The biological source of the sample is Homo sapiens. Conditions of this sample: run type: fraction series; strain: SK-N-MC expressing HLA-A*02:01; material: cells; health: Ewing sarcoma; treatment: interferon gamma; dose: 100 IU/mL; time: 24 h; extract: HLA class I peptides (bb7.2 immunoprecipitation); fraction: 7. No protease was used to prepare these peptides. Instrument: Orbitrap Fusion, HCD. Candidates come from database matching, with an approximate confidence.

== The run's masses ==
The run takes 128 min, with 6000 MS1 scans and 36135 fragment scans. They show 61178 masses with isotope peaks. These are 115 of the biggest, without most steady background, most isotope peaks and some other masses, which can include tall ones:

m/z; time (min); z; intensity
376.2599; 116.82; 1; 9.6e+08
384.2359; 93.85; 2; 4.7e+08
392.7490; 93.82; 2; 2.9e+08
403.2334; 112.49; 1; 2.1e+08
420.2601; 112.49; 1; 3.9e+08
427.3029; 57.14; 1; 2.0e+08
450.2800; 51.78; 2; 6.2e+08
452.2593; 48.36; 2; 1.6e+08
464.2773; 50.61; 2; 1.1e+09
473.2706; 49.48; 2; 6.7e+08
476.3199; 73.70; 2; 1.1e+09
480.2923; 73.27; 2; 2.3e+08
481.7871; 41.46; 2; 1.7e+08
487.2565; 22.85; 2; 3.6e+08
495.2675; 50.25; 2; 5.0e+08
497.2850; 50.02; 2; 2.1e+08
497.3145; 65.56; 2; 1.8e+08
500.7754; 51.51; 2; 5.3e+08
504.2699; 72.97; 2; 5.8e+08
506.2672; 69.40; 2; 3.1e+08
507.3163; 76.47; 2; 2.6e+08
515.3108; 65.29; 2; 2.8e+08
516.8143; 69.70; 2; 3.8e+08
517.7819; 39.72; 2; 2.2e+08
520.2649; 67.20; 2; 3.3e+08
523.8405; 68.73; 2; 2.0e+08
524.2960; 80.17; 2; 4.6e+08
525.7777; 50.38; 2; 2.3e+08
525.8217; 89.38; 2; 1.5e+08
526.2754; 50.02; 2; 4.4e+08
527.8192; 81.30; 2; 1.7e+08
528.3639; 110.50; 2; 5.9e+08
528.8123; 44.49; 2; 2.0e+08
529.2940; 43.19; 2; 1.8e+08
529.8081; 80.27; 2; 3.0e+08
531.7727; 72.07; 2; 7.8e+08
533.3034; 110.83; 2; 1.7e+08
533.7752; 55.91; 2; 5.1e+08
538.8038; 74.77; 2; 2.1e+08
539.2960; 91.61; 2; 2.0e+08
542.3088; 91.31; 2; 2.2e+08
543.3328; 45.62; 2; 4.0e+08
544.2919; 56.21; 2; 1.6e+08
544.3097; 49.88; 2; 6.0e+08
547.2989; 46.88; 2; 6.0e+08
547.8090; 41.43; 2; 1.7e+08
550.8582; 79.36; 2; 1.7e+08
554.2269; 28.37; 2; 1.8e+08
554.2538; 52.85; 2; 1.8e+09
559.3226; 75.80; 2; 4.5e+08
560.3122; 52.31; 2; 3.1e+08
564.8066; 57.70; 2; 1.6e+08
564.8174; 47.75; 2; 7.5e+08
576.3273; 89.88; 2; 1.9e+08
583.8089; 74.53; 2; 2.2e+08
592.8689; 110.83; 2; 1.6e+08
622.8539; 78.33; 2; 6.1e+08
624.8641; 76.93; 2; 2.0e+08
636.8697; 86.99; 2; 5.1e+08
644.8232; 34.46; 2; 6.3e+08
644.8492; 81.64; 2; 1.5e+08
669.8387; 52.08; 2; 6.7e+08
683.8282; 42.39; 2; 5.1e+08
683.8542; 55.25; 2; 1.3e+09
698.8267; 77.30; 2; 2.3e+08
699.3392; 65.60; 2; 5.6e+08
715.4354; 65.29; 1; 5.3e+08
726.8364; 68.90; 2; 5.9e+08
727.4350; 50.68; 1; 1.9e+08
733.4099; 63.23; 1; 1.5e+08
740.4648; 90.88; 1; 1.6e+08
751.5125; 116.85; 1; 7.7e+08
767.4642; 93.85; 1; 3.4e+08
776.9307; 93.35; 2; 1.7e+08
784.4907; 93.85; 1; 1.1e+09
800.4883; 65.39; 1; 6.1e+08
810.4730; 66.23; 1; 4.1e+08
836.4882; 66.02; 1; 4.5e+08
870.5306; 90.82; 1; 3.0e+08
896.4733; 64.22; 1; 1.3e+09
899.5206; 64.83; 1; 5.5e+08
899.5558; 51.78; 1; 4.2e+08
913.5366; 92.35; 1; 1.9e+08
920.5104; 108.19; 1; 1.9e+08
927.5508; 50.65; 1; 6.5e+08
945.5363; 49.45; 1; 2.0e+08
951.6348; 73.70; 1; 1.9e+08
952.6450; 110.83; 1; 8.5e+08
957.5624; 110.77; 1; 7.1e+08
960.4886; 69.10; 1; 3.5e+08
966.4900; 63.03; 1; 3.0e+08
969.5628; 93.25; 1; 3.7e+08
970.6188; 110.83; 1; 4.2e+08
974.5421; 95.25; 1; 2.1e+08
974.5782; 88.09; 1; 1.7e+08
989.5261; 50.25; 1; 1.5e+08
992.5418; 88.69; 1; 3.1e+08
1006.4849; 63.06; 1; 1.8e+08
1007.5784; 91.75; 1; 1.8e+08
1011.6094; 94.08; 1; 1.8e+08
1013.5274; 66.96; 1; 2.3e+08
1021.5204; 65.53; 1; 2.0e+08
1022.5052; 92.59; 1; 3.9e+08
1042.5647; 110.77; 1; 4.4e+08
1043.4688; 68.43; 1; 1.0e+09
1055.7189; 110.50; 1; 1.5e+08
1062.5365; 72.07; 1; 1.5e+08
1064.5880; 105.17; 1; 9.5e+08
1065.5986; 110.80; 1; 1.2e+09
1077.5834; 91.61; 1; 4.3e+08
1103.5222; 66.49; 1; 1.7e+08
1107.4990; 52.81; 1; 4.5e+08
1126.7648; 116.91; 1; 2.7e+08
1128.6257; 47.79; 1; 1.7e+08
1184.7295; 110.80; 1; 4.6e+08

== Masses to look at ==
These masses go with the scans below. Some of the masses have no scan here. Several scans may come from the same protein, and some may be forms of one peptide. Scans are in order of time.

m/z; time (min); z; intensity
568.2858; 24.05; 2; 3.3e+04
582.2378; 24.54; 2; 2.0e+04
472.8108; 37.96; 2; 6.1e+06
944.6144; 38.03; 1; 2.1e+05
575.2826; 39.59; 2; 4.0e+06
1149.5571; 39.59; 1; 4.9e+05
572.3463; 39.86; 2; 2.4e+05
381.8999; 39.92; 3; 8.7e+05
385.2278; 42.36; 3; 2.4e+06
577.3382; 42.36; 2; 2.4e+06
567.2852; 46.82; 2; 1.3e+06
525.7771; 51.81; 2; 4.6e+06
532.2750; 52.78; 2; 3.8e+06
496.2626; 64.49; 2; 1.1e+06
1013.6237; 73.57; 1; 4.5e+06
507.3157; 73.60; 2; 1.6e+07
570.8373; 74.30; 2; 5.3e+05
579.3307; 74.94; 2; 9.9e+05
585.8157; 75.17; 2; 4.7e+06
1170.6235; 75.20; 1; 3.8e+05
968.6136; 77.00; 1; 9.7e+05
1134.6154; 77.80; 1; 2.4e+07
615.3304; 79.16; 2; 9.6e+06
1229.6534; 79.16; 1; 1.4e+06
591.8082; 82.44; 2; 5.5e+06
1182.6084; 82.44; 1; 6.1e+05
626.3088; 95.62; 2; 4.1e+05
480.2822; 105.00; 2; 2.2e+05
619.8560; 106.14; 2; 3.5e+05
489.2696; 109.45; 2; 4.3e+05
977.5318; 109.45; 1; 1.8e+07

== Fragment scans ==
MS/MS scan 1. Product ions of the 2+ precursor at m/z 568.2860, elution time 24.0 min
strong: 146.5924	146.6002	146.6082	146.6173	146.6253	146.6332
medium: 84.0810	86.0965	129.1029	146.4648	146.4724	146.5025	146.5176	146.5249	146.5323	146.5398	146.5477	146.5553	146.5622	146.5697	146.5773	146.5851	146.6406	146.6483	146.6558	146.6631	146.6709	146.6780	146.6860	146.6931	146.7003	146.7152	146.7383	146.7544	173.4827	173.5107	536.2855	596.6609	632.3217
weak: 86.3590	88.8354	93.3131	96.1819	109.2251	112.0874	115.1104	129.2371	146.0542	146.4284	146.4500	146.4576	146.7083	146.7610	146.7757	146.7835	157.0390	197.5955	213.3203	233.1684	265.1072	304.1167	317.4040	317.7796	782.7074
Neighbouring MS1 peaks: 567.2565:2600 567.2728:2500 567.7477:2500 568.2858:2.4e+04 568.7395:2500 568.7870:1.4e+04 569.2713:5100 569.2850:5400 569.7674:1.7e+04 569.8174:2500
Fragment ions: -
What it could be: unassigned

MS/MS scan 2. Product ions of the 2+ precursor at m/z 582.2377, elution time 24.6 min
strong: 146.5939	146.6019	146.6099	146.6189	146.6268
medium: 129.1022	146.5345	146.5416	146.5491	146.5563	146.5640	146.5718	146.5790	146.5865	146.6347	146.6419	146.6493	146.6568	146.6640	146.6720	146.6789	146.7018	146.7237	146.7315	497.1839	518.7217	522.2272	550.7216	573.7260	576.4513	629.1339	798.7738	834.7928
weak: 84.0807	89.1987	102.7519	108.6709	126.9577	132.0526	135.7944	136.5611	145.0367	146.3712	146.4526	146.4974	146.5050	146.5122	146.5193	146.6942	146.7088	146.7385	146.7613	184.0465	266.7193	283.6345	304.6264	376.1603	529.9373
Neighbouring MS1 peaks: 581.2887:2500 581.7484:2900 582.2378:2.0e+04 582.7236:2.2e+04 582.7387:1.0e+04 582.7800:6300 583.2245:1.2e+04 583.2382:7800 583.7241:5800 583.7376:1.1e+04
Fragment ions: -
What it could be: unassigned

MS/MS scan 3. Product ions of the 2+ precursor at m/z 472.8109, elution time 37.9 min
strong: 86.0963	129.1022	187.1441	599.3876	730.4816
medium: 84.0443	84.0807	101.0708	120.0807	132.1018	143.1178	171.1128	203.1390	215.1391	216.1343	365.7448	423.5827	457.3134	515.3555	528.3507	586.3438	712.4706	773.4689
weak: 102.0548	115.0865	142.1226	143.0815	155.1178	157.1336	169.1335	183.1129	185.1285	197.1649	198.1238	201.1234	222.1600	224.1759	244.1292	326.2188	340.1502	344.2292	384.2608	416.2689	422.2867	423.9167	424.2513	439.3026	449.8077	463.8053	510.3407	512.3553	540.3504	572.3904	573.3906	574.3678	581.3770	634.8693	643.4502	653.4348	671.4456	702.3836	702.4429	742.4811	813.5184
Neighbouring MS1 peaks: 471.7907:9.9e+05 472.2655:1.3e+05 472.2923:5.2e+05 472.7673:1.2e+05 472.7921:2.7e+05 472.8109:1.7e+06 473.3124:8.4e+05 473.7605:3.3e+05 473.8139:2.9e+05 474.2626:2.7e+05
Fragment ions:
m/z 132.1018: y1
m/z 203.1390: y2
m/z 515.3555: y5
m/z 643.4502: y6
m/z 730.4816: y7
m/z 365.7448: y7++
m/z 422.2867: y8++
m/z 215.1391: b2
m/z 671.4456: b6
m/z 742.4811: b7
m/z 813.5184: b8
m/z 185.1285: y2-H2O
m/z 712.4706: y7-H2O
m/z 540.3504: b5-H2O
m/z 653.4348: b6-H2O
m/z 187.1441: a2
m/z 463.8053: prec-H2O++
m/z 115.0865: int(AA-CO)
m/z 143.0815: int(AA)
m/z 183.1129: int(LS-H2O)
m/z 198.1238: int(SK-H2O)
m/z 201.1234: int(LS)
m/z 216.1343: int(SK)
m/z 326.2188: int(SKK-H2O)
m/z 344.2292: int(SKK)
m/z 384.2608: int(KLAA)
m/z 457.3134: int(LSKK)
m/z 84.0807: K-NH3 immonium
m/z 86.0963: L/I immonium
What it could be:
1) TLSKKLAAI - 99%
From: RNA-binding protein 34 (RBM34, P42696)

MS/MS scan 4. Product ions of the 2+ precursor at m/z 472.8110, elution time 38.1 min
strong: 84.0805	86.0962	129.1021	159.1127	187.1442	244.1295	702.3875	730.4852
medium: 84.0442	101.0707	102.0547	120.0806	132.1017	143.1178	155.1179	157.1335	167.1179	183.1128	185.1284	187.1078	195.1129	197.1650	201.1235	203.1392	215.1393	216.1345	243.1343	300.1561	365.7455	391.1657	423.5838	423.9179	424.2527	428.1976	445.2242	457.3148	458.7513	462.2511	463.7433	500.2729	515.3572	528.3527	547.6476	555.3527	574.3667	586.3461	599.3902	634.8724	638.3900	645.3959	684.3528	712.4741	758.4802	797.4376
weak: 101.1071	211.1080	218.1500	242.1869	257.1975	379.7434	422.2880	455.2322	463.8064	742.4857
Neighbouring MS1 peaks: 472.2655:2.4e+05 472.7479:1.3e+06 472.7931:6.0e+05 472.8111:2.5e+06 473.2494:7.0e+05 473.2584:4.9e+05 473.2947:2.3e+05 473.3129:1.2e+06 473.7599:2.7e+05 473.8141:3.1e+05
The same precursor as scan 3 and at about the same time. Recurring here: that scan's b2, b7, y1, y2, y5, y7, y7++ and y8++.
Fragment ions:
m/z 132.1017: y1
m/z 203.1392: y2
m/z 515.3572: y5
m/z 730.4852: y7
m/z 365.7455: y7++
m/z 422.2880: y8++
m/z 215.1393: b2
m/z 742.4857: b7
m/z 185.1284: y2-H2O
m/z 712.4741: y7-H2O
m/z 187.1442: a2
m/z 463.8064: prec-H2O++
m/z 457.3148: int(LSKK)
m/z 84.0805: K-NH3 immonium
m/z 86.0962: L/I immonium
m/z 101.1071: K immonium
What it could be:
1) TLSKKLAAI - 95%
From: RNA-binding protein 34 (RBM34, P42696)
Probable co-eluting peptide: KIAELM(ox)PGA (2+), giving b2 242.1869, y3 244.1295, y4 391.1657, b5 555.3527, b6 702.3875

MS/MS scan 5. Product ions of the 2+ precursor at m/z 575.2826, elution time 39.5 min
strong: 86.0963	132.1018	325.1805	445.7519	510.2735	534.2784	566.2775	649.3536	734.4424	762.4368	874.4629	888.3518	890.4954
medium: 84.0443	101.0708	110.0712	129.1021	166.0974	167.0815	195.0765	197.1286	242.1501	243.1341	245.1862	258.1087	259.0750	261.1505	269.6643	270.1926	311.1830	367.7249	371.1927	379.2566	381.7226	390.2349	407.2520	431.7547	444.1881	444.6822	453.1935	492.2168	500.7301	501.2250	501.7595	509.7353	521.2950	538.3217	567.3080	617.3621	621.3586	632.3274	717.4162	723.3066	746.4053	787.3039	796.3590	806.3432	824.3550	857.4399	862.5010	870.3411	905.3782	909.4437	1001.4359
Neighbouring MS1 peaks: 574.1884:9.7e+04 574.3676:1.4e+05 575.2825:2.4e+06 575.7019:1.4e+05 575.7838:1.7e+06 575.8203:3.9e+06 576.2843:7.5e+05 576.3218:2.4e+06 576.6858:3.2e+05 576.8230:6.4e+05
Fragment ions:
m/z 132.1018: y1
m/z 245.1862: y2
m/z 617.3621: y5
m/z 746.4053: y6
m/z 874.4629: y7
m/z 905.3782: b7
m/z 453.1935: b7++
m/z 509.7353: b8++
m/z 857.4399: y7-NH3
m/z 259.0750: b2-NH3
m/z 787.3039: b6-NH3
m/z 888.3518: b7-NH3
m/z 444.1881: b7-H2O++
m/z 444.6822: b7-NH3++
m/z 1001.4359: b8-NH3
m/z 500.7301: b8-H2O++
m/z 501.2250: b8-NH3++
m/z 101.0708: a1
m/z 566.2775: prec-H2O++
m/z 84.0443: E-H2O immonium
m/z 86.0963: L/I immonium
What it could be:
1) QM(ox)QERDTLL - 99%
From: Indoleamine 2,3-dioxygenase 1 (IDO1, P14902)

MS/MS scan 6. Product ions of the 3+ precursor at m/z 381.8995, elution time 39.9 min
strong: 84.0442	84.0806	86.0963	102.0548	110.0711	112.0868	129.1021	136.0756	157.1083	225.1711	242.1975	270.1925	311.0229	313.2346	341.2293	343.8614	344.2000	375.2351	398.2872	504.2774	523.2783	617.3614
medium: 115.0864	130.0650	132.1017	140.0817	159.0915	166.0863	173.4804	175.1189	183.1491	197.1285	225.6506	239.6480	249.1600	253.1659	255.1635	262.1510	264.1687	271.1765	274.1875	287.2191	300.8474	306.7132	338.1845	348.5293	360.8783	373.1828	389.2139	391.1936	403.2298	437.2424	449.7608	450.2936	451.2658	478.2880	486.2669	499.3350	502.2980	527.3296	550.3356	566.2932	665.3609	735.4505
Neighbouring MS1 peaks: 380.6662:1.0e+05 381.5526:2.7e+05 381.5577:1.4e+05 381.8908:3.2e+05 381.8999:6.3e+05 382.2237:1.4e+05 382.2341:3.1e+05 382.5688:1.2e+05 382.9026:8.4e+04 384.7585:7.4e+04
Fragment ions:
m/z 132.1017: y1
m/z 375.2351: y3
m/z 504.2774: y4
m/z 617.3614: y5
m/z 270.1925: b2
m/z 398.2872: b3
m/z 527.3296: b4
m/z 264.1687: b4++
m/z 271.1765: y2-NH3
m/z 486.2669: y4-H2O
m/z 253.1659: b2-NH3
m/z 255.1635: b4-H2O++
m/z 242.1975: a2
m/z 499.3350: a4
m/z 373.1828: int(ESR)
m/z 84.0442: E-H2O immonium
m/z 84.0806: K-NH3 immonium
m/z 86.0963: L/I immonium
m/z 102.0548: E immonium
m/z 112.0868: R-NH3 immonium
What it could be:
1) RLKELESRL - 99%
From: rRNA N(6)-adenosine-methyltransferase METTL5 (METTL5, Q9NRN9)
Probable co-eluting peptide: RLAHYIDRV (3+), giving y2 274.1875, b3 341.2293, y3 389.2139, b4 478.2880, y4 502.2980, y5 665.3609

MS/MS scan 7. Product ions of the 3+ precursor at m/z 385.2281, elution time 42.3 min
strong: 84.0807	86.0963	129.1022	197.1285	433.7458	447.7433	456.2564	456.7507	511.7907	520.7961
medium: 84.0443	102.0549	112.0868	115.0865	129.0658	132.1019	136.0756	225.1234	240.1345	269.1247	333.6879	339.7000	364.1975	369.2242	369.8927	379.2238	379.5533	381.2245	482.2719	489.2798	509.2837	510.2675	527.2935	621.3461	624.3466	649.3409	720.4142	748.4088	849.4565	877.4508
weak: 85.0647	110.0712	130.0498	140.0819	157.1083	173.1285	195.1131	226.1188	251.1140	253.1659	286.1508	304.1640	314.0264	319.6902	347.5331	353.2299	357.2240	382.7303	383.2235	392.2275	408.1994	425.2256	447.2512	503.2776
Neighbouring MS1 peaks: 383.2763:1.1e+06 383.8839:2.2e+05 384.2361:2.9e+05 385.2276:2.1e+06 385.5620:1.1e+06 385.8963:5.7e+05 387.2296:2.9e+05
Fragment ions:
m/z 132.1019: y1
m/z 225.1234: b2
m/z 381.2245: b3
m/z 510.2675: b4
m/z 333.6879: b5++
m/z 383.2235: b6++
m/z 447.7433: b7++
m/z 511.7907: b8++
m/z 364.1975: b3-NH3
m/z 649.3409: b5-NH3
m/z 748.4088: b6-NH3
m/z 877.4508: b7-NH3
m/z 503.2776: b8-NH3++
m/z 84.0443: a1
m/z 197.1285: a2
m/z 353.2299: a3
m/z 482.2719: a4
m/z 379.2238: prec-H2O+++
m/z 379.5533: prec-NH3+++
m/z 286.1508: int(RE)
m/z 84.0807: K-NH3 immonium
m/z 86.0963: L/I immonium
m/z 102.0549: E immonium
m/z 112.0868: R-NH3 immonium
What it could be:
1) (pyro)-QLRERVEKL - 99%
From: Indoleamine 2,3-dioxygenase 1 (IDO1, P14902)

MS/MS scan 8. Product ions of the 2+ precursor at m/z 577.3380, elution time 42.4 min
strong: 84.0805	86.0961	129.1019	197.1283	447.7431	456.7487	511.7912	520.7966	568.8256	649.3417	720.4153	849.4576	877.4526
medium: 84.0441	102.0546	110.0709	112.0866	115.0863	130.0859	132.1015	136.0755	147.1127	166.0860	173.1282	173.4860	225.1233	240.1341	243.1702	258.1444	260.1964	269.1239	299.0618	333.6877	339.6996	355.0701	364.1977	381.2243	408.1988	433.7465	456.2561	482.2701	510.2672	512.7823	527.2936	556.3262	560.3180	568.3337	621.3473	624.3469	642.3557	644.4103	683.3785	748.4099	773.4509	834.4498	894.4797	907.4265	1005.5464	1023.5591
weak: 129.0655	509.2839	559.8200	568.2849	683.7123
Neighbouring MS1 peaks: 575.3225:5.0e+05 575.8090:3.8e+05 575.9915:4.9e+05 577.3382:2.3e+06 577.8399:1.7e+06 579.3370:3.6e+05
The same neutral mass as scan 7, at another charge and at about the same time. The peaks in common include that scan's b2, b3, b4, b5++, b7++, b8++ and y1.
Fragment ions:
m/z 132.1015: y1
m/z 260.1964: y2
m/z 644.4103: y5
m/z 773.4509: y6
m/z 225.1233: b2
m/z 381.2243: b3
m/z 510.2672: b4
m/z 333.6877: b5++
m/z 894.4797: b7
m/z 447.7431: b7++
m/z 511.7912: b8++
m/z 243.1702: y2-NH3
m/z 364.1977: b3-NH3
m/z 649.3417: b5-NH3
m/z 748.4099: b6-NH3
m/z 877.4526: b7-NH3
m/z 1005.5464: b8-NH3
m/z 84.0441: a1
m/z 197.1283: a2
m/z 482.2701: a4
m/z 568.3337: prec-H2O++
m/z 568.8256: prec-NH3++
m/z 240.1341: int(EK-H2O)
m/z 258.1444: int(EK)
m/z 84.0805: K-NH3 immonium
m/z 86.0961: L/I immonium
m/z 102.0546: E immonium
m/z 112.0866: R-NH3 immonium
What it could be:
1) (pyro)-QLRERVEKL - 99%
From: Indoleamine 2,3-dioxygenase 1 (IDO1, P14902)

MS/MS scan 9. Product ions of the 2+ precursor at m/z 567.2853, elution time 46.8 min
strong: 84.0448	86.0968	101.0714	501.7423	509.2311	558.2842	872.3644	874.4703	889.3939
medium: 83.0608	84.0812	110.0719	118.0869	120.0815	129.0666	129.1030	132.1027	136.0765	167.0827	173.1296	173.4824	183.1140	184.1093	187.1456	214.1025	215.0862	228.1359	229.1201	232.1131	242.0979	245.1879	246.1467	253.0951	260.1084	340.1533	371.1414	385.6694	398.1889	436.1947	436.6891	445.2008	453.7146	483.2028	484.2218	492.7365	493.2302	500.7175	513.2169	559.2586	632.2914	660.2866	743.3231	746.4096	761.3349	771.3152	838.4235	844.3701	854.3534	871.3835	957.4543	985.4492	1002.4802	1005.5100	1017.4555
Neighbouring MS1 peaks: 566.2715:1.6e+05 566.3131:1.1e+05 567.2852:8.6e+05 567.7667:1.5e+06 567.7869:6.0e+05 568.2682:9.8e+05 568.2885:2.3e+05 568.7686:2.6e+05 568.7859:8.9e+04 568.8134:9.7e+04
Relative to scan 5, the neutral mass is about 15.99 Da lighter. The peaks in common include that scan's y1, y2, y6 and y7. Moved by the same mass, divided by the ion's charge: that scan's b7 to 889.3939, b7++ to 445.2008, b8++ to 501.7423.
Fragment ions:
m/z 132.1027: y1
m/z 245.1879: y2
m/z 746.4096: y6
m/z 874.4703: y7
m/z 1005.5100: y8
m/z 260.1084: b2
m/z 889.3939: b7
m/z 445.2008: b7++
m/z 1002.4802: b8
m/z 501.7423: b8++
m/z 242.0979: b2-H2O
m/z 371.1414: b3-NH3
m/z 771.3152: b6-NH3
m/z 385.6694: b6-H2O++
m/z 871.3835: b7-H2O
m/z 872.3644: b7-NH3
m/z 436.1947: b7-H2O++
m/z 436.6891: b7-NH3++
m/z 985.4492: b8-NH3
m/z 492.7365: b8-H2O++
m/z 493.2302: b8-NH3++
m/z 101.0714: a1
m/z 232.1131: a2
m/z 558.2842: prec-H2O++
m/z 84.0448: E-H2O immonium
m/z 86.0968: L/I immonium
What it could be:
1) QMQERDTLL - 99%
From: Indoleamine 2,3-dioxygenase 1 (IDO1, P14902)
Probable co-eluting peptide: M(ox)LHDFTQQV (2+), giving y1 118.0869, y2 246.1467, b3 398.1889, b4 513.2169, b5 660.2866, b6 761.3349, b8 1017.4555

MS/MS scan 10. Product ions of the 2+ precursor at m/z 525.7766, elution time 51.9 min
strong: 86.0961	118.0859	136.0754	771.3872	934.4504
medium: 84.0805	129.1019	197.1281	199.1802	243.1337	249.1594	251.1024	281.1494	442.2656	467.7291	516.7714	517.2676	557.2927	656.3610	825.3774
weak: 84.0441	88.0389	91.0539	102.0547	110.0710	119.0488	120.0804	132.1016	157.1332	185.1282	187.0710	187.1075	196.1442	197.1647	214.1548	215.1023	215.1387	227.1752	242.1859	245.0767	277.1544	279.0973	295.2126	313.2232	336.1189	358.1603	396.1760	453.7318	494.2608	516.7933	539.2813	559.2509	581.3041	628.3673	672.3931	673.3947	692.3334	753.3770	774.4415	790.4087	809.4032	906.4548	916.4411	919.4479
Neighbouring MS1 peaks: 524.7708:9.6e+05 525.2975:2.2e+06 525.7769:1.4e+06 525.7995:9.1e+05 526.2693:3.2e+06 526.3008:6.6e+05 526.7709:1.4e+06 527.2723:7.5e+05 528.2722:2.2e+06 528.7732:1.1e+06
Fragment ions:
m/z 118.0859: y1
m/z 809.4032: y7
m/z 215.1023: y2-H2O
m/z 559.2509: b5-H2O
m/z 916.4411: b8-NH3
m/z 214.1548: a2
m/z 516.7714: prec-H2O++
m/z 517.2676: prec-NH3++
m/z 336.1189: int(YGD)
m/z 84.0441: Q-NH3 immonium
m/z 84.0805: K-NH3 immonium
m/z 86.0961: L/I immonium
m/z 88.0389: D immonium
m/z 136.0754: Y immonium
What it could be:
1) QIYGDIKDV - 30%
From: FLYWCH-type zinc finger-containing protein 1 (FLYWCH1, Q4VC44), if the peptide is right

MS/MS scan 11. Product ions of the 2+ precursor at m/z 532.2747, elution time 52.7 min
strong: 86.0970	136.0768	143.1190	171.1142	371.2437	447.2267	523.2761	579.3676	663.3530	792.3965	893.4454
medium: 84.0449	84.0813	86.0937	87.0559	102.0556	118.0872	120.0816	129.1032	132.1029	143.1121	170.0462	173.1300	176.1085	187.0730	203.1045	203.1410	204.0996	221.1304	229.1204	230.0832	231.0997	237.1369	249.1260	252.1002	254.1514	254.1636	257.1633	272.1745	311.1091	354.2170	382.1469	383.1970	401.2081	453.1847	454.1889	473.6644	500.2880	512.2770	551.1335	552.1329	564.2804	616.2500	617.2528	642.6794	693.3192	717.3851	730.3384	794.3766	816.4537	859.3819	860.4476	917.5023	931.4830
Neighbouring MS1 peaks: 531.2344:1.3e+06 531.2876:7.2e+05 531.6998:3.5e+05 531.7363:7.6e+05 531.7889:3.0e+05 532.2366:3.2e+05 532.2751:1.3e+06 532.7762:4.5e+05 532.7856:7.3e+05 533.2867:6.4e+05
Fragment ions:
m/z 118.0872: y1
m/z 371.2437: y3
m/z 500.2880: y4
m/z 663.3530: y5
m/z 792.3965: y6
m/z 893.4454: y7
m/z 447.2267: y7++
m/z 171.1142: b2
m/z 401.2081: b4
m/z 693.3192: b6
m/z 257.1633: y2-NH3
m/z 354.2170: y3-NH3
m/z 254.1514: b3-H2O
m/z 383.1970: b4-H2O
m/z 143.1190: a2
m/z 523.2761: prec-H2O++
m/z 203.1045: int(TE-CO)
m/z 231.0997: int(TE)
m/z 254.1636: int(PR)
m/z 84.0449: E-H2O immonium
m/z 86.0970: L/I immonium
m/z 102.0556: E immonium
m/z 136.0768: Y immonium
What it could be:
1) GITEYEPRV - 98%
From: Transcription initiation factor TFIID subunit 9B (TAF9B, Q9HBM6) (or a close relative)

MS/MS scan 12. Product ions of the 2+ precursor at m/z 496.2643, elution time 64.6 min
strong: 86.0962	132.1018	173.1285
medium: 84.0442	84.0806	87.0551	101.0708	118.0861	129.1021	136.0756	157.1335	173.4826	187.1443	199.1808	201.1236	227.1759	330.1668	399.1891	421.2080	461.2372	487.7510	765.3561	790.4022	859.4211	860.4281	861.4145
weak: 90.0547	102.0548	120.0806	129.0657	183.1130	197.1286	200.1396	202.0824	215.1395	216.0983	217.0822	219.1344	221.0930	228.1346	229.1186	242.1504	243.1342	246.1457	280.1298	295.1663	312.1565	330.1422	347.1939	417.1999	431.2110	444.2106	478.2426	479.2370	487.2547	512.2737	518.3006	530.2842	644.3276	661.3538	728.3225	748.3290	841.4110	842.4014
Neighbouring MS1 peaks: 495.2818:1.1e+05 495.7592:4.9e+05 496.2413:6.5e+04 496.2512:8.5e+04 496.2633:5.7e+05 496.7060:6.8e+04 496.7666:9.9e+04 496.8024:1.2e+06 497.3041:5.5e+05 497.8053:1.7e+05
Fragment ions:
m/z 132.1018: y1
m/z 246.1457: y2
m/z 765.3561: y7
m/z 227.1759: b2
m/z 518.3006: b5
m/z 860.4281: b8
m/z 228.1346: y2-H2O
m/z 229.1186: y2-NH3
m/z 748.3290: y7-NH3
m/z 861.4145: y8-NH3
m/z 199.1808: a2
m/z 487.7510: prec-NH3++
m/z 101.0708: int(GA-CO)
m/z 129.0657: int(GA)
m/z 221.0930: int(YG)
m/z 86.0962: L/I immonium
m/z 87.0551: N immonium
m/z 136.0756: Y immonium
What it could be:
1) LLYGANNNL - 95%
From: Probable UDP-sugar transporter protein SLC35A4 (SLC35A4, Q96G79)

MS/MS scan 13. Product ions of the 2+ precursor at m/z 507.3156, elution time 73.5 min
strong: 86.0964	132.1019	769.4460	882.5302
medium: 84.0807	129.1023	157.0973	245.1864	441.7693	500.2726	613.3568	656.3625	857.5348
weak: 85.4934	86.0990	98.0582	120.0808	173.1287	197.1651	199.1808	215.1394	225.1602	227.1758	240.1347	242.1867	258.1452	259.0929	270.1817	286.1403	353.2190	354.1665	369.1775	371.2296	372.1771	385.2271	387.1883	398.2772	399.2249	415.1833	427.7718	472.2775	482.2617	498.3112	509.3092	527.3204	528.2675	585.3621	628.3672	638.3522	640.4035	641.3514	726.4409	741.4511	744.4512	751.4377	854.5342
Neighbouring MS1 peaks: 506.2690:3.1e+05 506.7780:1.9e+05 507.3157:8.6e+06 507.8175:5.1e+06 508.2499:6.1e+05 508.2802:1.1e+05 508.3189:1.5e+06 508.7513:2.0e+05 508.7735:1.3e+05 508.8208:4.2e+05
Fragment ions:
m/z 132.1019: y1
m/z 245.1864: y2
m/z 744.4512: y6
m/z 857.5348: y7
m/z 157.0973: b2
m/z 270.1817: b3
m/z 398.2772: b4
m/z 527.3204: b5
m/z 656.3625: b6
m/z 769.4460: b7
m/z 385.2271: b7++
m/z 882.5302: b8
m/z 441.7693: b8++
m/z 227.1758: y2-H2O
m/z 726.4409: y6-H2O
m/z 509.3092: b5-H2O
m/z 638.3522: b6-H2O
m/z 751.4377: b7-H2O
m/z 129.1023: a2
m/z 242.1867: a3
m/z 628.3672: a6
m/z 741.4511: a7
m/z 854.5342: a8
m/z 498.3112: prec-H2O++
m/z 240.1347: int(KE-H2O)
m/z 258.1452: int(KE)
m/z 259.0929: int(EE)
m/z 353.2190: int(LKE-H2O)
m/z 354.1665: int(EEI-H2O)
m/z 369.1775: int(KEE-H2O)
m/z 371.2296: int(LKE)
m/z 372.1771: int(EEI)
m/z 387.1883: int(KEE)
m/z 500.2726: int(LKEE)
m/z 84.0807: K-NH3 immonium
m/z 86.0964: L/I immonium
What it could be:
1) GVLKEEILL - 99%
From: Adipose-secreted signaling protein (ADISSP, Q9GZN8)

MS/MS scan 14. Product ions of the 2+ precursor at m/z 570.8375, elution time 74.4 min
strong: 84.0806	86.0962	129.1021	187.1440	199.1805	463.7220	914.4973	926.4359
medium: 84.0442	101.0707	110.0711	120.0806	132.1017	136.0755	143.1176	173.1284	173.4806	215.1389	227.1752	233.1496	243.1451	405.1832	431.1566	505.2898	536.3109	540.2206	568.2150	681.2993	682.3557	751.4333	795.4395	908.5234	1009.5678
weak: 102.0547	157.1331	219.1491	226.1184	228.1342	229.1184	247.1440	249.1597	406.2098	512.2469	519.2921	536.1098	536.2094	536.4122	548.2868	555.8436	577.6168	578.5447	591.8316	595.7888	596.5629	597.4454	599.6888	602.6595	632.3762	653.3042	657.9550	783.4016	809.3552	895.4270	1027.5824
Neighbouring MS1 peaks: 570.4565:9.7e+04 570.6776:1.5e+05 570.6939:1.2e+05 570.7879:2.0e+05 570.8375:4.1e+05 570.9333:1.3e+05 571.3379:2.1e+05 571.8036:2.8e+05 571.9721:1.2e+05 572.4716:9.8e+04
Fragment ions:
m/z 132.1017: y1
m/z 233.1496: y2
m/z 751.4333: y6
m/z 914.4973: y7
m/z 1027.5824: y8
m/z 227.1752: b2
m/z 632.3762: b5
m/z 795.4395: b6
m/z 908.5234: b7
m/z 1009.5678: b8
m/z 505.2898: b8++
m/z 215.1389: y2-H2O
m/z 199.1805: a2
m/z 406.2098: int(YNK)
m/z 519.2921: int(LYNK)
m/z 84.0806: K-NH3 immonium
m/z 86.0962: L/I immonium
m/z 136.0755: Y immonium
What it could be:
1) ILYNKYITL - 99%
From: STAM-binding protein (STAMBP, O95630)

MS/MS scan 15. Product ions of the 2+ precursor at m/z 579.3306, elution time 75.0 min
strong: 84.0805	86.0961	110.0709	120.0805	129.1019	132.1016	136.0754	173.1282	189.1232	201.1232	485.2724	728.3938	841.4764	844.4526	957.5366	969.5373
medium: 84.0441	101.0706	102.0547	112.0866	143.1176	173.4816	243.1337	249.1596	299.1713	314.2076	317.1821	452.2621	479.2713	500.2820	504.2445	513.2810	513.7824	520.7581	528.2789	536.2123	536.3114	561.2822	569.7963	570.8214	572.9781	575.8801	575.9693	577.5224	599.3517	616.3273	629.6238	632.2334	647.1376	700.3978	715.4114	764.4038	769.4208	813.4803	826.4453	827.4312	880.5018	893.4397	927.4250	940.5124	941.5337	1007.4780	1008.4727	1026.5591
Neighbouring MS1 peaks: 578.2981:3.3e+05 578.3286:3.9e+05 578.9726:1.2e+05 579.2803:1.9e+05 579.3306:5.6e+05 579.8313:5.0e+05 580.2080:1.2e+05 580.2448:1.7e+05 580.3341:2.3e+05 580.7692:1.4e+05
Fragment ions:
m/z 132.1016: y1
m/z 189.1232: y2
m/z 317.1821: y3
m/z 715.4114: y6
m/z 844.4526: y7
m/z 957.5366: y8
m/z 479.2713: y8++
m/z 201.1232: b2
m/z 314.2076: b3
m/z 599.3517: b5
m/z 728.3938: b6
m/z 841.4764: b7
m/z 969.5373: b8
m/z 485.2724: b8++
m/z 1026.5591: b9
m/z 513.7824: b9++
m/z 299.1713: y3-H2O
m/z 826.4453: y7-H2O
m/z 827.4312: y7-NH3
m/z 940.5124: y8-NH3
m/z 173.1282: a2
m/z 700.3978: a6
m/z 813.4803: a7
m/z 570.8214: prec-NH3++
m/z 243.1337: int(LE)
m/z 528.2789: int(LERE)
m/z 84.0441: E-H2O immonium
m/z 86.0961: L/I immonium
m/z 101.0706: Q immonium
m/z 102.0547: E immonium
m/z 112.0866: R-NH3 immonium
What it could be:
1) SLLEREIQGL - 99%
From: Protocadherin alpha-C2 (PCDHAC2, Q9Y5I4)

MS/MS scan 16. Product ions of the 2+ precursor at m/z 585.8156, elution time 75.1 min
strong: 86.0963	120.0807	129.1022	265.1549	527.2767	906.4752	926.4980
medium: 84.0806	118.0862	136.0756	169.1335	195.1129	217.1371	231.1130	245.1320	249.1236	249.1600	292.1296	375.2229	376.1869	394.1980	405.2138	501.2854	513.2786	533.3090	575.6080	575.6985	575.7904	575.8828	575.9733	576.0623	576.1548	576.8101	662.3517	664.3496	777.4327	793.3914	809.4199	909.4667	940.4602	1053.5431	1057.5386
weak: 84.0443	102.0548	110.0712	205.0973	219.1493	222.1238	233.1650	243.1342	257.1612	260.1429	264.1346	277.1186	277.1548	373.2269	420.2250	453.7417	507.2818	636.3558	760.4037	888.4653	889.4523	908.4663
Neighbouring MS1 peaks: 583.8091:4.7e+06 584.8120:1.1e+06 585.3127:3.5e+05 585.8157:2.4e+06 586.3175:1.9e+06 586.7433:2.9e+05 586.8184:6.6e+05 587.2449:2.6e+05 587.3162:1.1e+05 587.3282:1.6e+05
Fragment ions:
m/z 118.0862: y1
m/z 265.1549: y2
m/z 394.1980: y3
m/z 507.2818: y4
m/z 926.4980: y7
m/z 1057.5386: y8
m/z 245.1320: b2
m/z 373.2269: b3
m/z 501.2854: b4
m/z 664.3496: b5
m/z 777.4327: b6
m/z 906.4752: b7
m/z 453.7417: b7++
m/z 1053.5431: b8
m/z 527.2767: b8++
m/z 376.1869: y3-H2O
m/z 909.4667: y7-NH3
m/z 760.4037: b6-NH3
m/z 888.4653: b7-H2O
m/z 889.4523: b7-NH3
m/z 217.1371: a2
m/z 636.3558: a5
m/z 576.8101: prec-H2O++
m/z 243.1342: int(IE)
m/z 249.1236: int(EF-CO)
m/z 249.1600: int(YI-CO)
m/z 257.1612: int(KQ)
m/z 260.1429: int(MK)
m/z 264.1346: int(QY-CO)
m/z 277.1186: int(EF)
m/z 277.1548: int(YI)
m/z 292.1296: int(QY)
m/z 405.2138: int(QYI)
m/z 420.2250: int(KQY)
m/z 533.3090: int(KQYI)
m/z 84.0443: E-H2O immonium
m/z 84.0806: K-NH3 immonium
m/z 86.0963: L/I immonium
m/z 102.0548: E immonium
m/z 120.0807: F immonium
m/z 136.0756: Y immonium
What it could be:
1) LMKQYIEFV - 99%
From: Ribonucleoside-diphosphate reductase subunit M2 B (RRM2B, Q7LG56) (or a close relative)

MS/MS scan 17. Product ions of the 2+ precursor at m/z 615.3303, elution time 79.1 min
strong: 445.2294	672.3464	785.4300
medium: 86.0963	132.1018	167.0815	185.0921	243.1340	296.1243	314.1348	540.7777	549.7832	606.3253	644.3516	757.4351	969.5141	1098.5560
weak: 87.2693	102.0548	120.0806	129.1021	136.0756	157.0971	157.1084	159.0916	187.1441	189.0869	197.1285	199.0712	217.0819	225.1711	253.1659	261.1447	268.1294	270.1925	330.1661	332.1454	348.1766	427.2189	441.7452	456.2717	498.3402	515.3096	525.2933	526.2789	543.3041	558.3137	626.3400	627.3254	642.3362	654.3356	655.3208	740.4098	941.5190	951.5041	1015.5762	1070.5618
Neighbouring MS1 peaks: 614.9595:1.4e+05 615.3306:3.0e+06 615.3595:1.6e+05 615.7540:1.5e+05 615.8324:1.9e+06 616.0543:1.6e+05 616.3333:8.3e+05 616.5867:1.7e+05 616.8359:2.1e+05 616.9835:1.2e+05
Fragment ions:
m/z 132.1018: y1
m/z 261.1447: y2
m/z 348.1766: y3
m/z 445.2294: y4
m/z 558.3137: y5
m/z 270.1925: b2
m/z 456.2717: b3
m/z 543.3041: b4
m/z 672.3464: b5
m/z 785.4300: b6
m/z 441.7452: b7++
m/z 969.5141: b8
m/z 1098.5560: b9
m/z 549.7832: b9++
m/z 243.1340: y2-H2O
m/z 330.1661: y3-H2O
m/z 427.2189: y4-H2O
m/z 253.1659: b2-NH3
m/z 525.2933: b4-H2O
m/z 526.2789: b4-NH3
m/z 654.3356: b5-H2O
m/z 655.3208: b5-NH3
m/z 951.5041: b8-H2O
m/z 540.7777: b9-H2O++
m/z 515.3096: a4
m/z 644.3516: a5
m/z 757.4351: a6
m/z 941.5190: a8
m/z 1070.5618: a9
m/z 606.3253: prec-H2O++
m/z 157.0971: int(PS-CO)
m/z 167.0815: int(PS-H2O)
m/z 185.0921: int(PS)
m/z 189.0869: int(SE-CO)
m/z 199.0712: int(SE-H2O)
m/z 217.0819: int(SE)
m/z 296.1243: int(PSE-H2O)
m/z 314.1348: int(PSE)
m/z 86.0963: L/I immonium
m/z 102.0548: E immonium
m/z 159.0916: W immonium
What it could be:
1) RLWSEIPSEI - 99%
From: Inositol 1,4,5-trisphosphate-gated calcium channel ITPR1 (ITPR1, Q14643)

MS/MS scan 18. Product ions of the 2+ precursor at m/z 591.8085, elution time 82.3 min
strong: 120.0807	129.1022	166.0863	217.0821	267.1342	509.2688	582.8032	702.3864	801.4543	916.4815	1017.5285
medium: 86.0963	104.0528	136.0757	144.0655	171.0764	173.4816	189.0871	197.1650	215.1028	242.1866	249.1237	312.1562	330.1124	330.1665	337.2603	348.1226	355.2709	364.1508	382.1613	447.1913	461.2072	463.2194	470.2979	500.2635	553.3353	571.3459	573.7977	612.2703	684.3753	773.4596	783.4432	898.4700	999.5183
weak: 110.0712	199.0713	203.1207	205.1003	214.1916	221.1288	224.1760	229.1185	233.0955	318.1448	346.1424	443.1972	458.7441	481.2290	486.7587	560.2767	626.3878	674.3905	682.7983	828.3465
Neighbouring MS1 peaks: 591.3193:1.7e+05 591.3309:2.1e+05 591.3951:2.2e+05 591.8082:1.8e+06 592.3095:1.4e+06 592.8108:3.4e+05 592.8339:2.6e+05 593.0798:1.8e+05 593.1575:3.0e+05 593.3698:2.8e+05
Fragment ions:
m/z 166.0863: y1
m/z 267.1342: y2
m/z 382.1613: y3
m/z 481.2290: y4
m/z 612.2703: y5
m/z 828.3465: y7
m/z 242.1866: b2
m/z 355.2709: b3
m/z 470.2979: b4
m/z 571.3459: b5
m/z 702.3864: b6
m/z 801.4543: b7
m/z 916.4815: b8
m/z 458.7441: b8++
m/z 1017.5285: b9
m/z 509.2688: b9++
m/z 249.1237: y2-H2O
m/z 364.1508: y3-H2O
m/z 463.2194: y4-H2O
m/z 224.1760: b2-H2O
m/z 337.2603: b3-H2O
m/z 553.3353: b5-H2O
m/z 684.3753: b6-H2O
m/z 783.4432: b7-H2O
m/z 898.4700: b8-H2O
m/z 999.5183: b9-H2O
m/z 500.2635: b9-H2O++
m/z 214.1916: a2
m/z 674.3905: a6
m/z 773.4596: a7
m/z 582.8032: prec-H2O++
m/z 189.0871: int(DT-CO)
m/z 199.0713: int(DT-H2O)
m/z 205.1003: int(TM-CO)
m/z 215.1028: int(VD)
m/z 217.0821: int(DT)
m/z 229.1185: int(LD)
m/z 233.0955: int(TM)
m/z 312.1562: int(LDT-H2O)
m/z 330.1124: int(DTM-H2O)
m/z 330.1665: int(LDT)
m/z 346.1424: int(MVD)
m/z 348.1226: int(DTM)
m/z 447.1913: int(DTMV)
m/z 461.2072: int(LDTM)
m/z 86.0963: L/I immonium
m/z 104.0528: M immonium
m/z 120.0807: F immonium
What it could be:
1) KLLDTMVDTF - 99%
From: Polyamine-modulated factor 1 (PMF1, Q6P1K2)

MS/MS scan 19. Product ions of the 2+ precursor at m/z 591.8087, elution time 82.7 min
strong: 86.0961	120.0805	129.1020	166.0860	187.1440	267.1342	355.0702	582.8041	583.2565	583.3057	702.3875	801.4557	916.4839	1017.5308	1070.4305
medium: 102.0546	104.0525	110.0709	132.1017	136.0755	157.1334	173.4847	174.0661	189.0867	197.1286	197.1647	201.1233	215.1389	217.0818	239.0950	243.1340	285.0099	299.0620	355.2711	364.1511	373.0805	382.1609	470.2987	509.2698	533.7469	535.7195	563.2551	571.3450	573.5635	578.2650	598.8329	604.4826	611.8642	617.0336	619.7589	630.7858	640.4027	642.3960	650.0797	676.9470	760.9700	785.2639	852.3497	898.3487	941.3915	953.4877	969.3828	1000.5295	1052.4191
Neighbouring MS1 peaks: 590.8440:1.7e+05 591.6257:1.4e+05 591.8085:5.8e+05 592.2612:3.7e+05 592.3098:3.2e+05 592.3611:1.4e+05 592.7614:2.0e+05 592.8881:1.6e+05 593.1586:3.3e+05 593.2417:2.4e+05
The same precursor as scan 18 and at about the same time. Recurring here: scan 18's b6, b7, b8, b9, b9++, y1, y2 and y3.
Fragment ions:
m/z 166.0860: y1
m/z 267.1342: y2
m/z 382.1609: y3
m/z 355.2711: b3
m/z 470.2987: b4
m/z 571.3450: b5
m/z 702.3875: b6
m/z 801.4557: b7
m/z 916.4839: b8
m/z 1017.5308: b9
m/z 509.2698: b9++
m/z 364.1511: y3-H2O
m/z 582.8041: prec-H2O++
m/z 189.0867: int(DT-CO)
m/z 217.0818: int(DT)
m/z 86.0961: L/I immonium
m/z 104.0525: M immonium
m/z 120.0805: F immonium
m/z 583.3057: prec-H2O++ isotope
What it could be:
1) KLLDTMVDTF - 99%
From: Polyamine-modulated factor 1 (PMF1, Q6P1K2)

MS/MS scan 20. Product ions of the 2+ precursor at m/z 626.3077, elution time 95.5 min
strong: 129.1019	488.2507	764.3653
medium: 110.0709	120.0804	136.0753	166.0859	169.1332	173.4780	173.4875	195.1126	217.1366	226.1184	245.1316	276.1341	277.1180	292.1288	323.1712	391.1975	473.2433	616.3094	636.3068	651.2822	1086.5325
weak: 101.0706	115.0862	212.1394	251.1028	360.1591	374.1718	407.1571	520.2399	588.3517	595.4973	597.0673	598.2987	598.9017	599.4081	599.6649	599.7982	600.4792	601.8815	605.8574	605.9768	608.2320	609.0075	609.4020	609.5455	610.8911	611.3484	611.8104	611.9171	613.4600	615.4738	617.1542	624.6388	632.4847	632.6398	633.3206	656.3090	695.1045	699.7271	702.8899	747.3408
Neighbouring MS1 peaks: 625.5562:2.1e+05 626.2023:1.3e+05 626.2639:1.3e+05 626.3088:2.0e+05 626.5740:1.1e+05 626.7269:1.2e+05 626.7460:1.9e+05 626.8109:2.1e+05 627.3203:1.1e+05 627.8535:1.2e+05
Fragment ions:
m/z 166.0859: y1
m/z 391.1975: y3
m/z 488.2507: y4
m/z 616.3094: y5
m/z 245.1316: b2
m/z 473.2433: b4
m/z 636.3068: b5
m/z 764.3653: b6
m/z 1086.5325: b9
m/z 276.1341: y2-H2O
m/z 277.1180: y2-NH3
m/z 374.1718: y3-NH3
m/z 747.3408: b6-NH3
m/z 217.1366: a2
m/z 195.1126: int(PP)
m/z 226.1184: int(QP)
m/z 292.1288: int(YQ)
m/z 323.1712: int(QPP)
m/z 360.1591: int(MLD)
m/z 407.1571: int(DYQ)
m/z 520.2399: int(LDYQ)
m/z 101.0706: Q immonium
m/z 120.0804: F immonium
m/z 136.0753: Y immonium
What it could be:
1) LMLDYQPPQF - 99%
From: SWI/SNF-related matrix-associated actin-dependent regulator of chromatin subfamily D member 1 (SMARCD1, Q96GM5) (or a close relative)

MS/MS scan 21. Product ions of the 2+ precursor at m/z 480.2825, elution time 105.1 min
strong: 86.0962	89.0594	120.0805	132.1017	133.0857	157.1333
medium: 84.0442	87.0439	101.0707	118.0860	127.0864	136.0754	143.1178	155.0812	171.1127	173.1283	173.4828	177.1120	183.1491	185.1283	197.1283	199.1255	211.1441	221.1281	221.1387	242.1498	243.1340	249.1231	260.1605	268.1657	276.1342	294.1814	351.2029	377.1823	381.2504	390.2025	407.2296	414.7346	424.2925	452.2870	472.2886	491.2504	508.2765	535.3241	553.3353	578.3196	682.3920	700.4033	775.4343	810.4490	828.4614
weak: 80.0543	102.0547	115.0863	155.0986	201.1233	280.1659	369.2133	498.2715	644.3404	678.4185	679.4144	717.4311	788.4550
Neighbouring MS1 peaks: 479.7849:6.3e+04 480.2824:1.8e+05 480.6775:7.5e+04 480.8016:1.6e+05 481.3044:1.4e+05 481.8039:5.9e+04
Fragment ions:
m/z 132.1017: y1
m/z 260.1605: y2
m/z 407.2296: y3
m/z 508.2765: y4
m/z 775.4343: y7
m/z 185.1283: b2
m/z 242.1498: b3
m/z 452.2870: b5
m/z 553.3353: b6
m/z 700.4033: b7
m/z 828.4614: b8
m/z 243.1340: y2-NH3
m/z 390.2025: y3-NH3
m/z 491.2504: y4-NH3
m/z 535.3241: b6-H2O
m/z 682.3920: b7-H2O
m/z 810.4490: b8-H2O
m/z 157.1333: a2
m/z 424.2925: a5
m/z 127.0864: int(GP-CO)
m/z 143.1178: int(LG-CO)
m/z 155.0812: int(GP)
m/z 171.1127: int(LG)
m/z 183.1491: int(PL-CO)
m/z 211.1441: int(PL)
m/z 221.1281: int(TF-CO)
m/z 249.1231: int(TF)
m/z 268.1657: int(LGP)
m/z 276.1342: int(FQ)
m/z 369.2133: int(GPLT)
m/z 377.1823: int(TFQ)
m/z 381.2504: int(LGPL)
m/z 84.0442: Q-NH3 immonium
m/z 86.0962: L/I immonium
m/z 101.0707: Q immonium
m/z 120.0805: F immonium
What it could be:
1) ALGPLTFQL - 99%
From: Phospholipid-transporting ATPase VD (ATP10D, Q9P241)

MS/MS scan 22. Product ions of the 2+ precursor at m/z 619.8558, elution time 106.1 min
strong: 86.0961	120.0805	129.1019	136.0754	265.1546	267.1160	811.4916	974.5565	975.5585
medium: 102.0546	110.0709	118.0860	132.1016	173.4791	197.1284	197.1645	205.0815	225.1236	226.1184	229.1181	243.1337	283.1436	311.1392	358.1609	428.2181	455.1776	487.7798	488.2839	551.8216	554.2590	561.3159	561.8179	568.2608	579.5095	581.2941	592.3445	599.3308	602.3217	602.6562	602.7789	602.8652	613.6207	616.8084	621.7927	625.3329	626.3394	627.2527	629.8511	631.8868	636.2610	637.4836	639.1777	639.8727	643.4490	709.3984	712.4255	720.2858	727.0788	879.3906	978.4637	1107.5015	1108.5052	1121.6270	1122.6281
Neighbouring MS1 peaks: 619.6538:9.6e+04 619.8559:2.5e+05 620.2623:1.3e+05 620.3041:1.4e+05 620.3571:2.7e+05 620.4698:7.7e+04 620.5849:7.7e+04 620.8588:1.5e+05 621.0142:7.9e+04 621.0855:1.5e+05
Fragment ions:
m/z 118.0860: y1
m/z 265.1546: y2
m/z 428.2181: y3
m/z 712.4255: b6
m/z 811.4916: b7
m/z 974.5565: b8
m/z 487.7798: b8++
m/z 1121.6270: b9
m/z 561.3159: b9++
m/z 358.1609: int(LED)
m/z 86.0961: L/I immonium
m/z 102.0546: E immonium
m/z 120.0805: F immonium
m/z 136.0754: Y immonium
m/z 561.8179: b9++ isotope
m/z 975.5585: b8 isotope
m/z 1122.6281: b9 isotope
What it could be:
1) KLLEDLVYFV - 99%
From: Inositol 1,4,5-trisphosphate-gated calcium channel ITPR1 (ITPR1, Q14643)

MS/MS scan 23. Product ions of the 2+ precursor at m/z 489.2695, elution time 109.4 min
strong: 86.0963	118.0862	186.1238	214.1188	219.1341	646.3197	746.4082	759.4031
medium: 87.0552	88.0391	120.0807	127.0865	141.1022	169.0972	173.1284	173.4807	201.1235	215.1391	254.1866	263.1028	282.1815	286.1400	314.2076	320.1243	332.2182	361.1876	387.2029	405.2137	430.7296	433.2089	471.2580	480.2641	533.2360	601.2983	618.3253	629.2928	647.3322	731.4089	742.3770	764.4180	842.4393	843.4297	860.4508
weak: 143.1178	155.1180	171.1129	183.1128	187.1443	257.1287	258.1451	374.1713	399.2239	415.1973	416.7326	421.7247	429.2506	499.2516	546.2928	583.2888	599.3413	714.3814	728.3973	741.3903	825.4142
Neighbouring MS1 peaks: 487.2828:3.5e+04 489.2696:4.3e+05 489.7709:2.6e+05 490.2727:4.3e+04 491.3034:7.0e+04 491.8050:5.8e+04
Fragment ions:
m/z 118.0862: y1
m/z 219.1341: y2
m/z 332.2182: y3
m/z 764.4180: y7
m/z 214.1188: b2
m/z 361.1876: b3
m/z 533.2360: b5
m/z 646.3197: b6
m/z 759.4031: b7
m/z 860.4508: b8
m/z 201.1235: y2-H2O
m/z 314.2076: y3-H2O
m/z 599.3413: y6-H2O
m/z 746.4082: y7-H2O
m/z 629.2928: b6-NH3
m/z 741.3903: b7-H2O
m/z 742.3770: b7-NH3
m/z 842.4393: b8-H2O
m/z 843.4297: b8-NH3
m/z 87.0552: a1
m/z 186.1238: a2
m/z 618.3253: a6
m/z 731.4089: a7
m/z 480.2641: prec-H2O++
m/z 143.1178: int(GL-CO)
m/z 171.1129: int(GL)
m/z 187.1443: int(LT-CO)
m/z 215.1391: int(LT)
m/z 263.1028: int(FD)
m/z 286.1400: int(DGL)
m/z 320.1243: int(FDG)
m/z 399.2239: int(DGLL)
m/z 433.2089: int(FDGL)
m/z 86.0963: L/I immonium
m/z 88.0391: D immonium
m/z 120.0807: F immonium
What it could be:
1) NVFDGLLTV - 99%
From: Two pore channel protein 2 (TPCN2, Q8NHX9)

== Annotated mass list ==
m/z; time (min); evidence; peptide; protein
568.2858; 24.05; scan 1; not assigned; -
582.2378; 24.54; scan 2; not assigned; -
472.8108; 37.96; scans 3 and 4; TLSKKLAAI; RBM34
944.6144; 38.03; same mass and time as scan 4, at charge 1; TLSKKLAAI; RBM34
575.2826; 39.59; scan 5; QM(ox)QERDTLL; IDO1
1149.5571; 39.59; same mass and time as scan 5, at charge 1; QM(ox)QERDTLL; IDO1
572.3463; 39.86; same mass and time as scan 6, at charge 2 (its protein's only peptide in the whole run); RLKELESRL; METTL5 (rests on one peptide)
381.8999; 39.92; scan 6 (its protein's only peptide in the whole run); RLKELESRL; METTL5 (rests on one peptide)
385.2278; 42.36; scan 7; (pyro)-QLRERVEKL; IDO1
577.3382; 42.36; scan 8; (pyro)-QLRERVEKL; IDO1
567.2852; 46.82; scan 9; QMQERDTLL; IDO1
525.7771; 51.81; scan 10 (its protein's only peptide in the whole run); QIYGDIKDV (only a guess); FLYWCH1, if the peptide is right (rests on one peptide)
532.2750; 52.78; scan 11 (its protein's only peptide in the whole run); GITEYEPRV; TAF9B (or a close relative) (rests on one peptide)
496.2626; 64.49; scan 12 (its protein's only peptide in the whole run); LLYGANNNL; SLC35A4 (rests on one peptide)
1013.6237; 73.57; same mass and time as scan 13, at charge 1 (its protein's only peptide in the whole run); GVLKEEILL; ADISSP (rests on one peptide)
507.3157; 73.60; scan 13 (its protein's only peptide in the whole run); GVLKEEILL; ADISSP (rests on one peptide)
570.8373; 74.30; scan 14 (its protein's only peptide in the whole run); ILYNKYITL; STAMBP (rests on one peptide)
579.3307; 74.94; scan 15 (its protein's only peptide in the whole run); SLLEREIQGL; PCDHAC2 (rests on one peptide)
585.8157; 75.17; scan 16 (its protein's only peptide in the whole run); LMKQYIEFV; RRM2B (or a close relative) (rests on one peptide)
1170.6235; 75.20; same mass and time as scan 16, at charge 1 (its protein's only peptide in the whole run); LMKQYIEFV; RRM2B (or a close relative) (rests on one peptide)
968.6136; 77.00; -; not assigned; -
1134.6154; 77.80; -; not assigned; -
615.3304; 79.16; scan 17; RLWSEIPSEI; ITPR1
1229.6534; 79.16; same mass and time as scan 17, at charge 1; RLWSEIPSEI; ITPR1
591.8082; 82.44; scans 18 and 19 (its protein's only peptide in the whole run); KLLDTMVDTF; PMF1 (rests on one peptide)
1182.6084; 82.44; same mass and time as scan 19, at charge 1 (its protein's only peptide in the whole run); KLLDTMVDTF; PMF1 (rests on one peptide)
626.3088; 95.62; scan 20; LMLDYQPPQF; SMARCD1 (or a close relative)
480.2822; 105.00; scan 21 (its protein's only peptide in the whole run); ALGPLTFQL; ATP10D (rests on one peptide)
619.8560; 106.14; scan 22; KLLEDLVYFV; ITPR1
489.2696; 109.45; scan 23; NVFDGLLTV; TPCN2
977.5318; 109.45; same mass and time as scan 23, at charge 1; NVFDGLLTV; TPCN2

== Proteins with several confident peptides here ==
- Scans 5, 7, 8 and 9: 2 peptides of Indoleamine 2,3-dioxygenase 1 (IDO1, P14902). These scans cover residues 54-62 and 189-197 of its 403 residues.
- Scans 17 and 22: 2 peptides of Inositol 1,4,5-trisphosphate-gated calcium channel ITPR1 (ITPR1, Q14643). These scans cover residues 475-484 and 806-815 of its 2758 residues.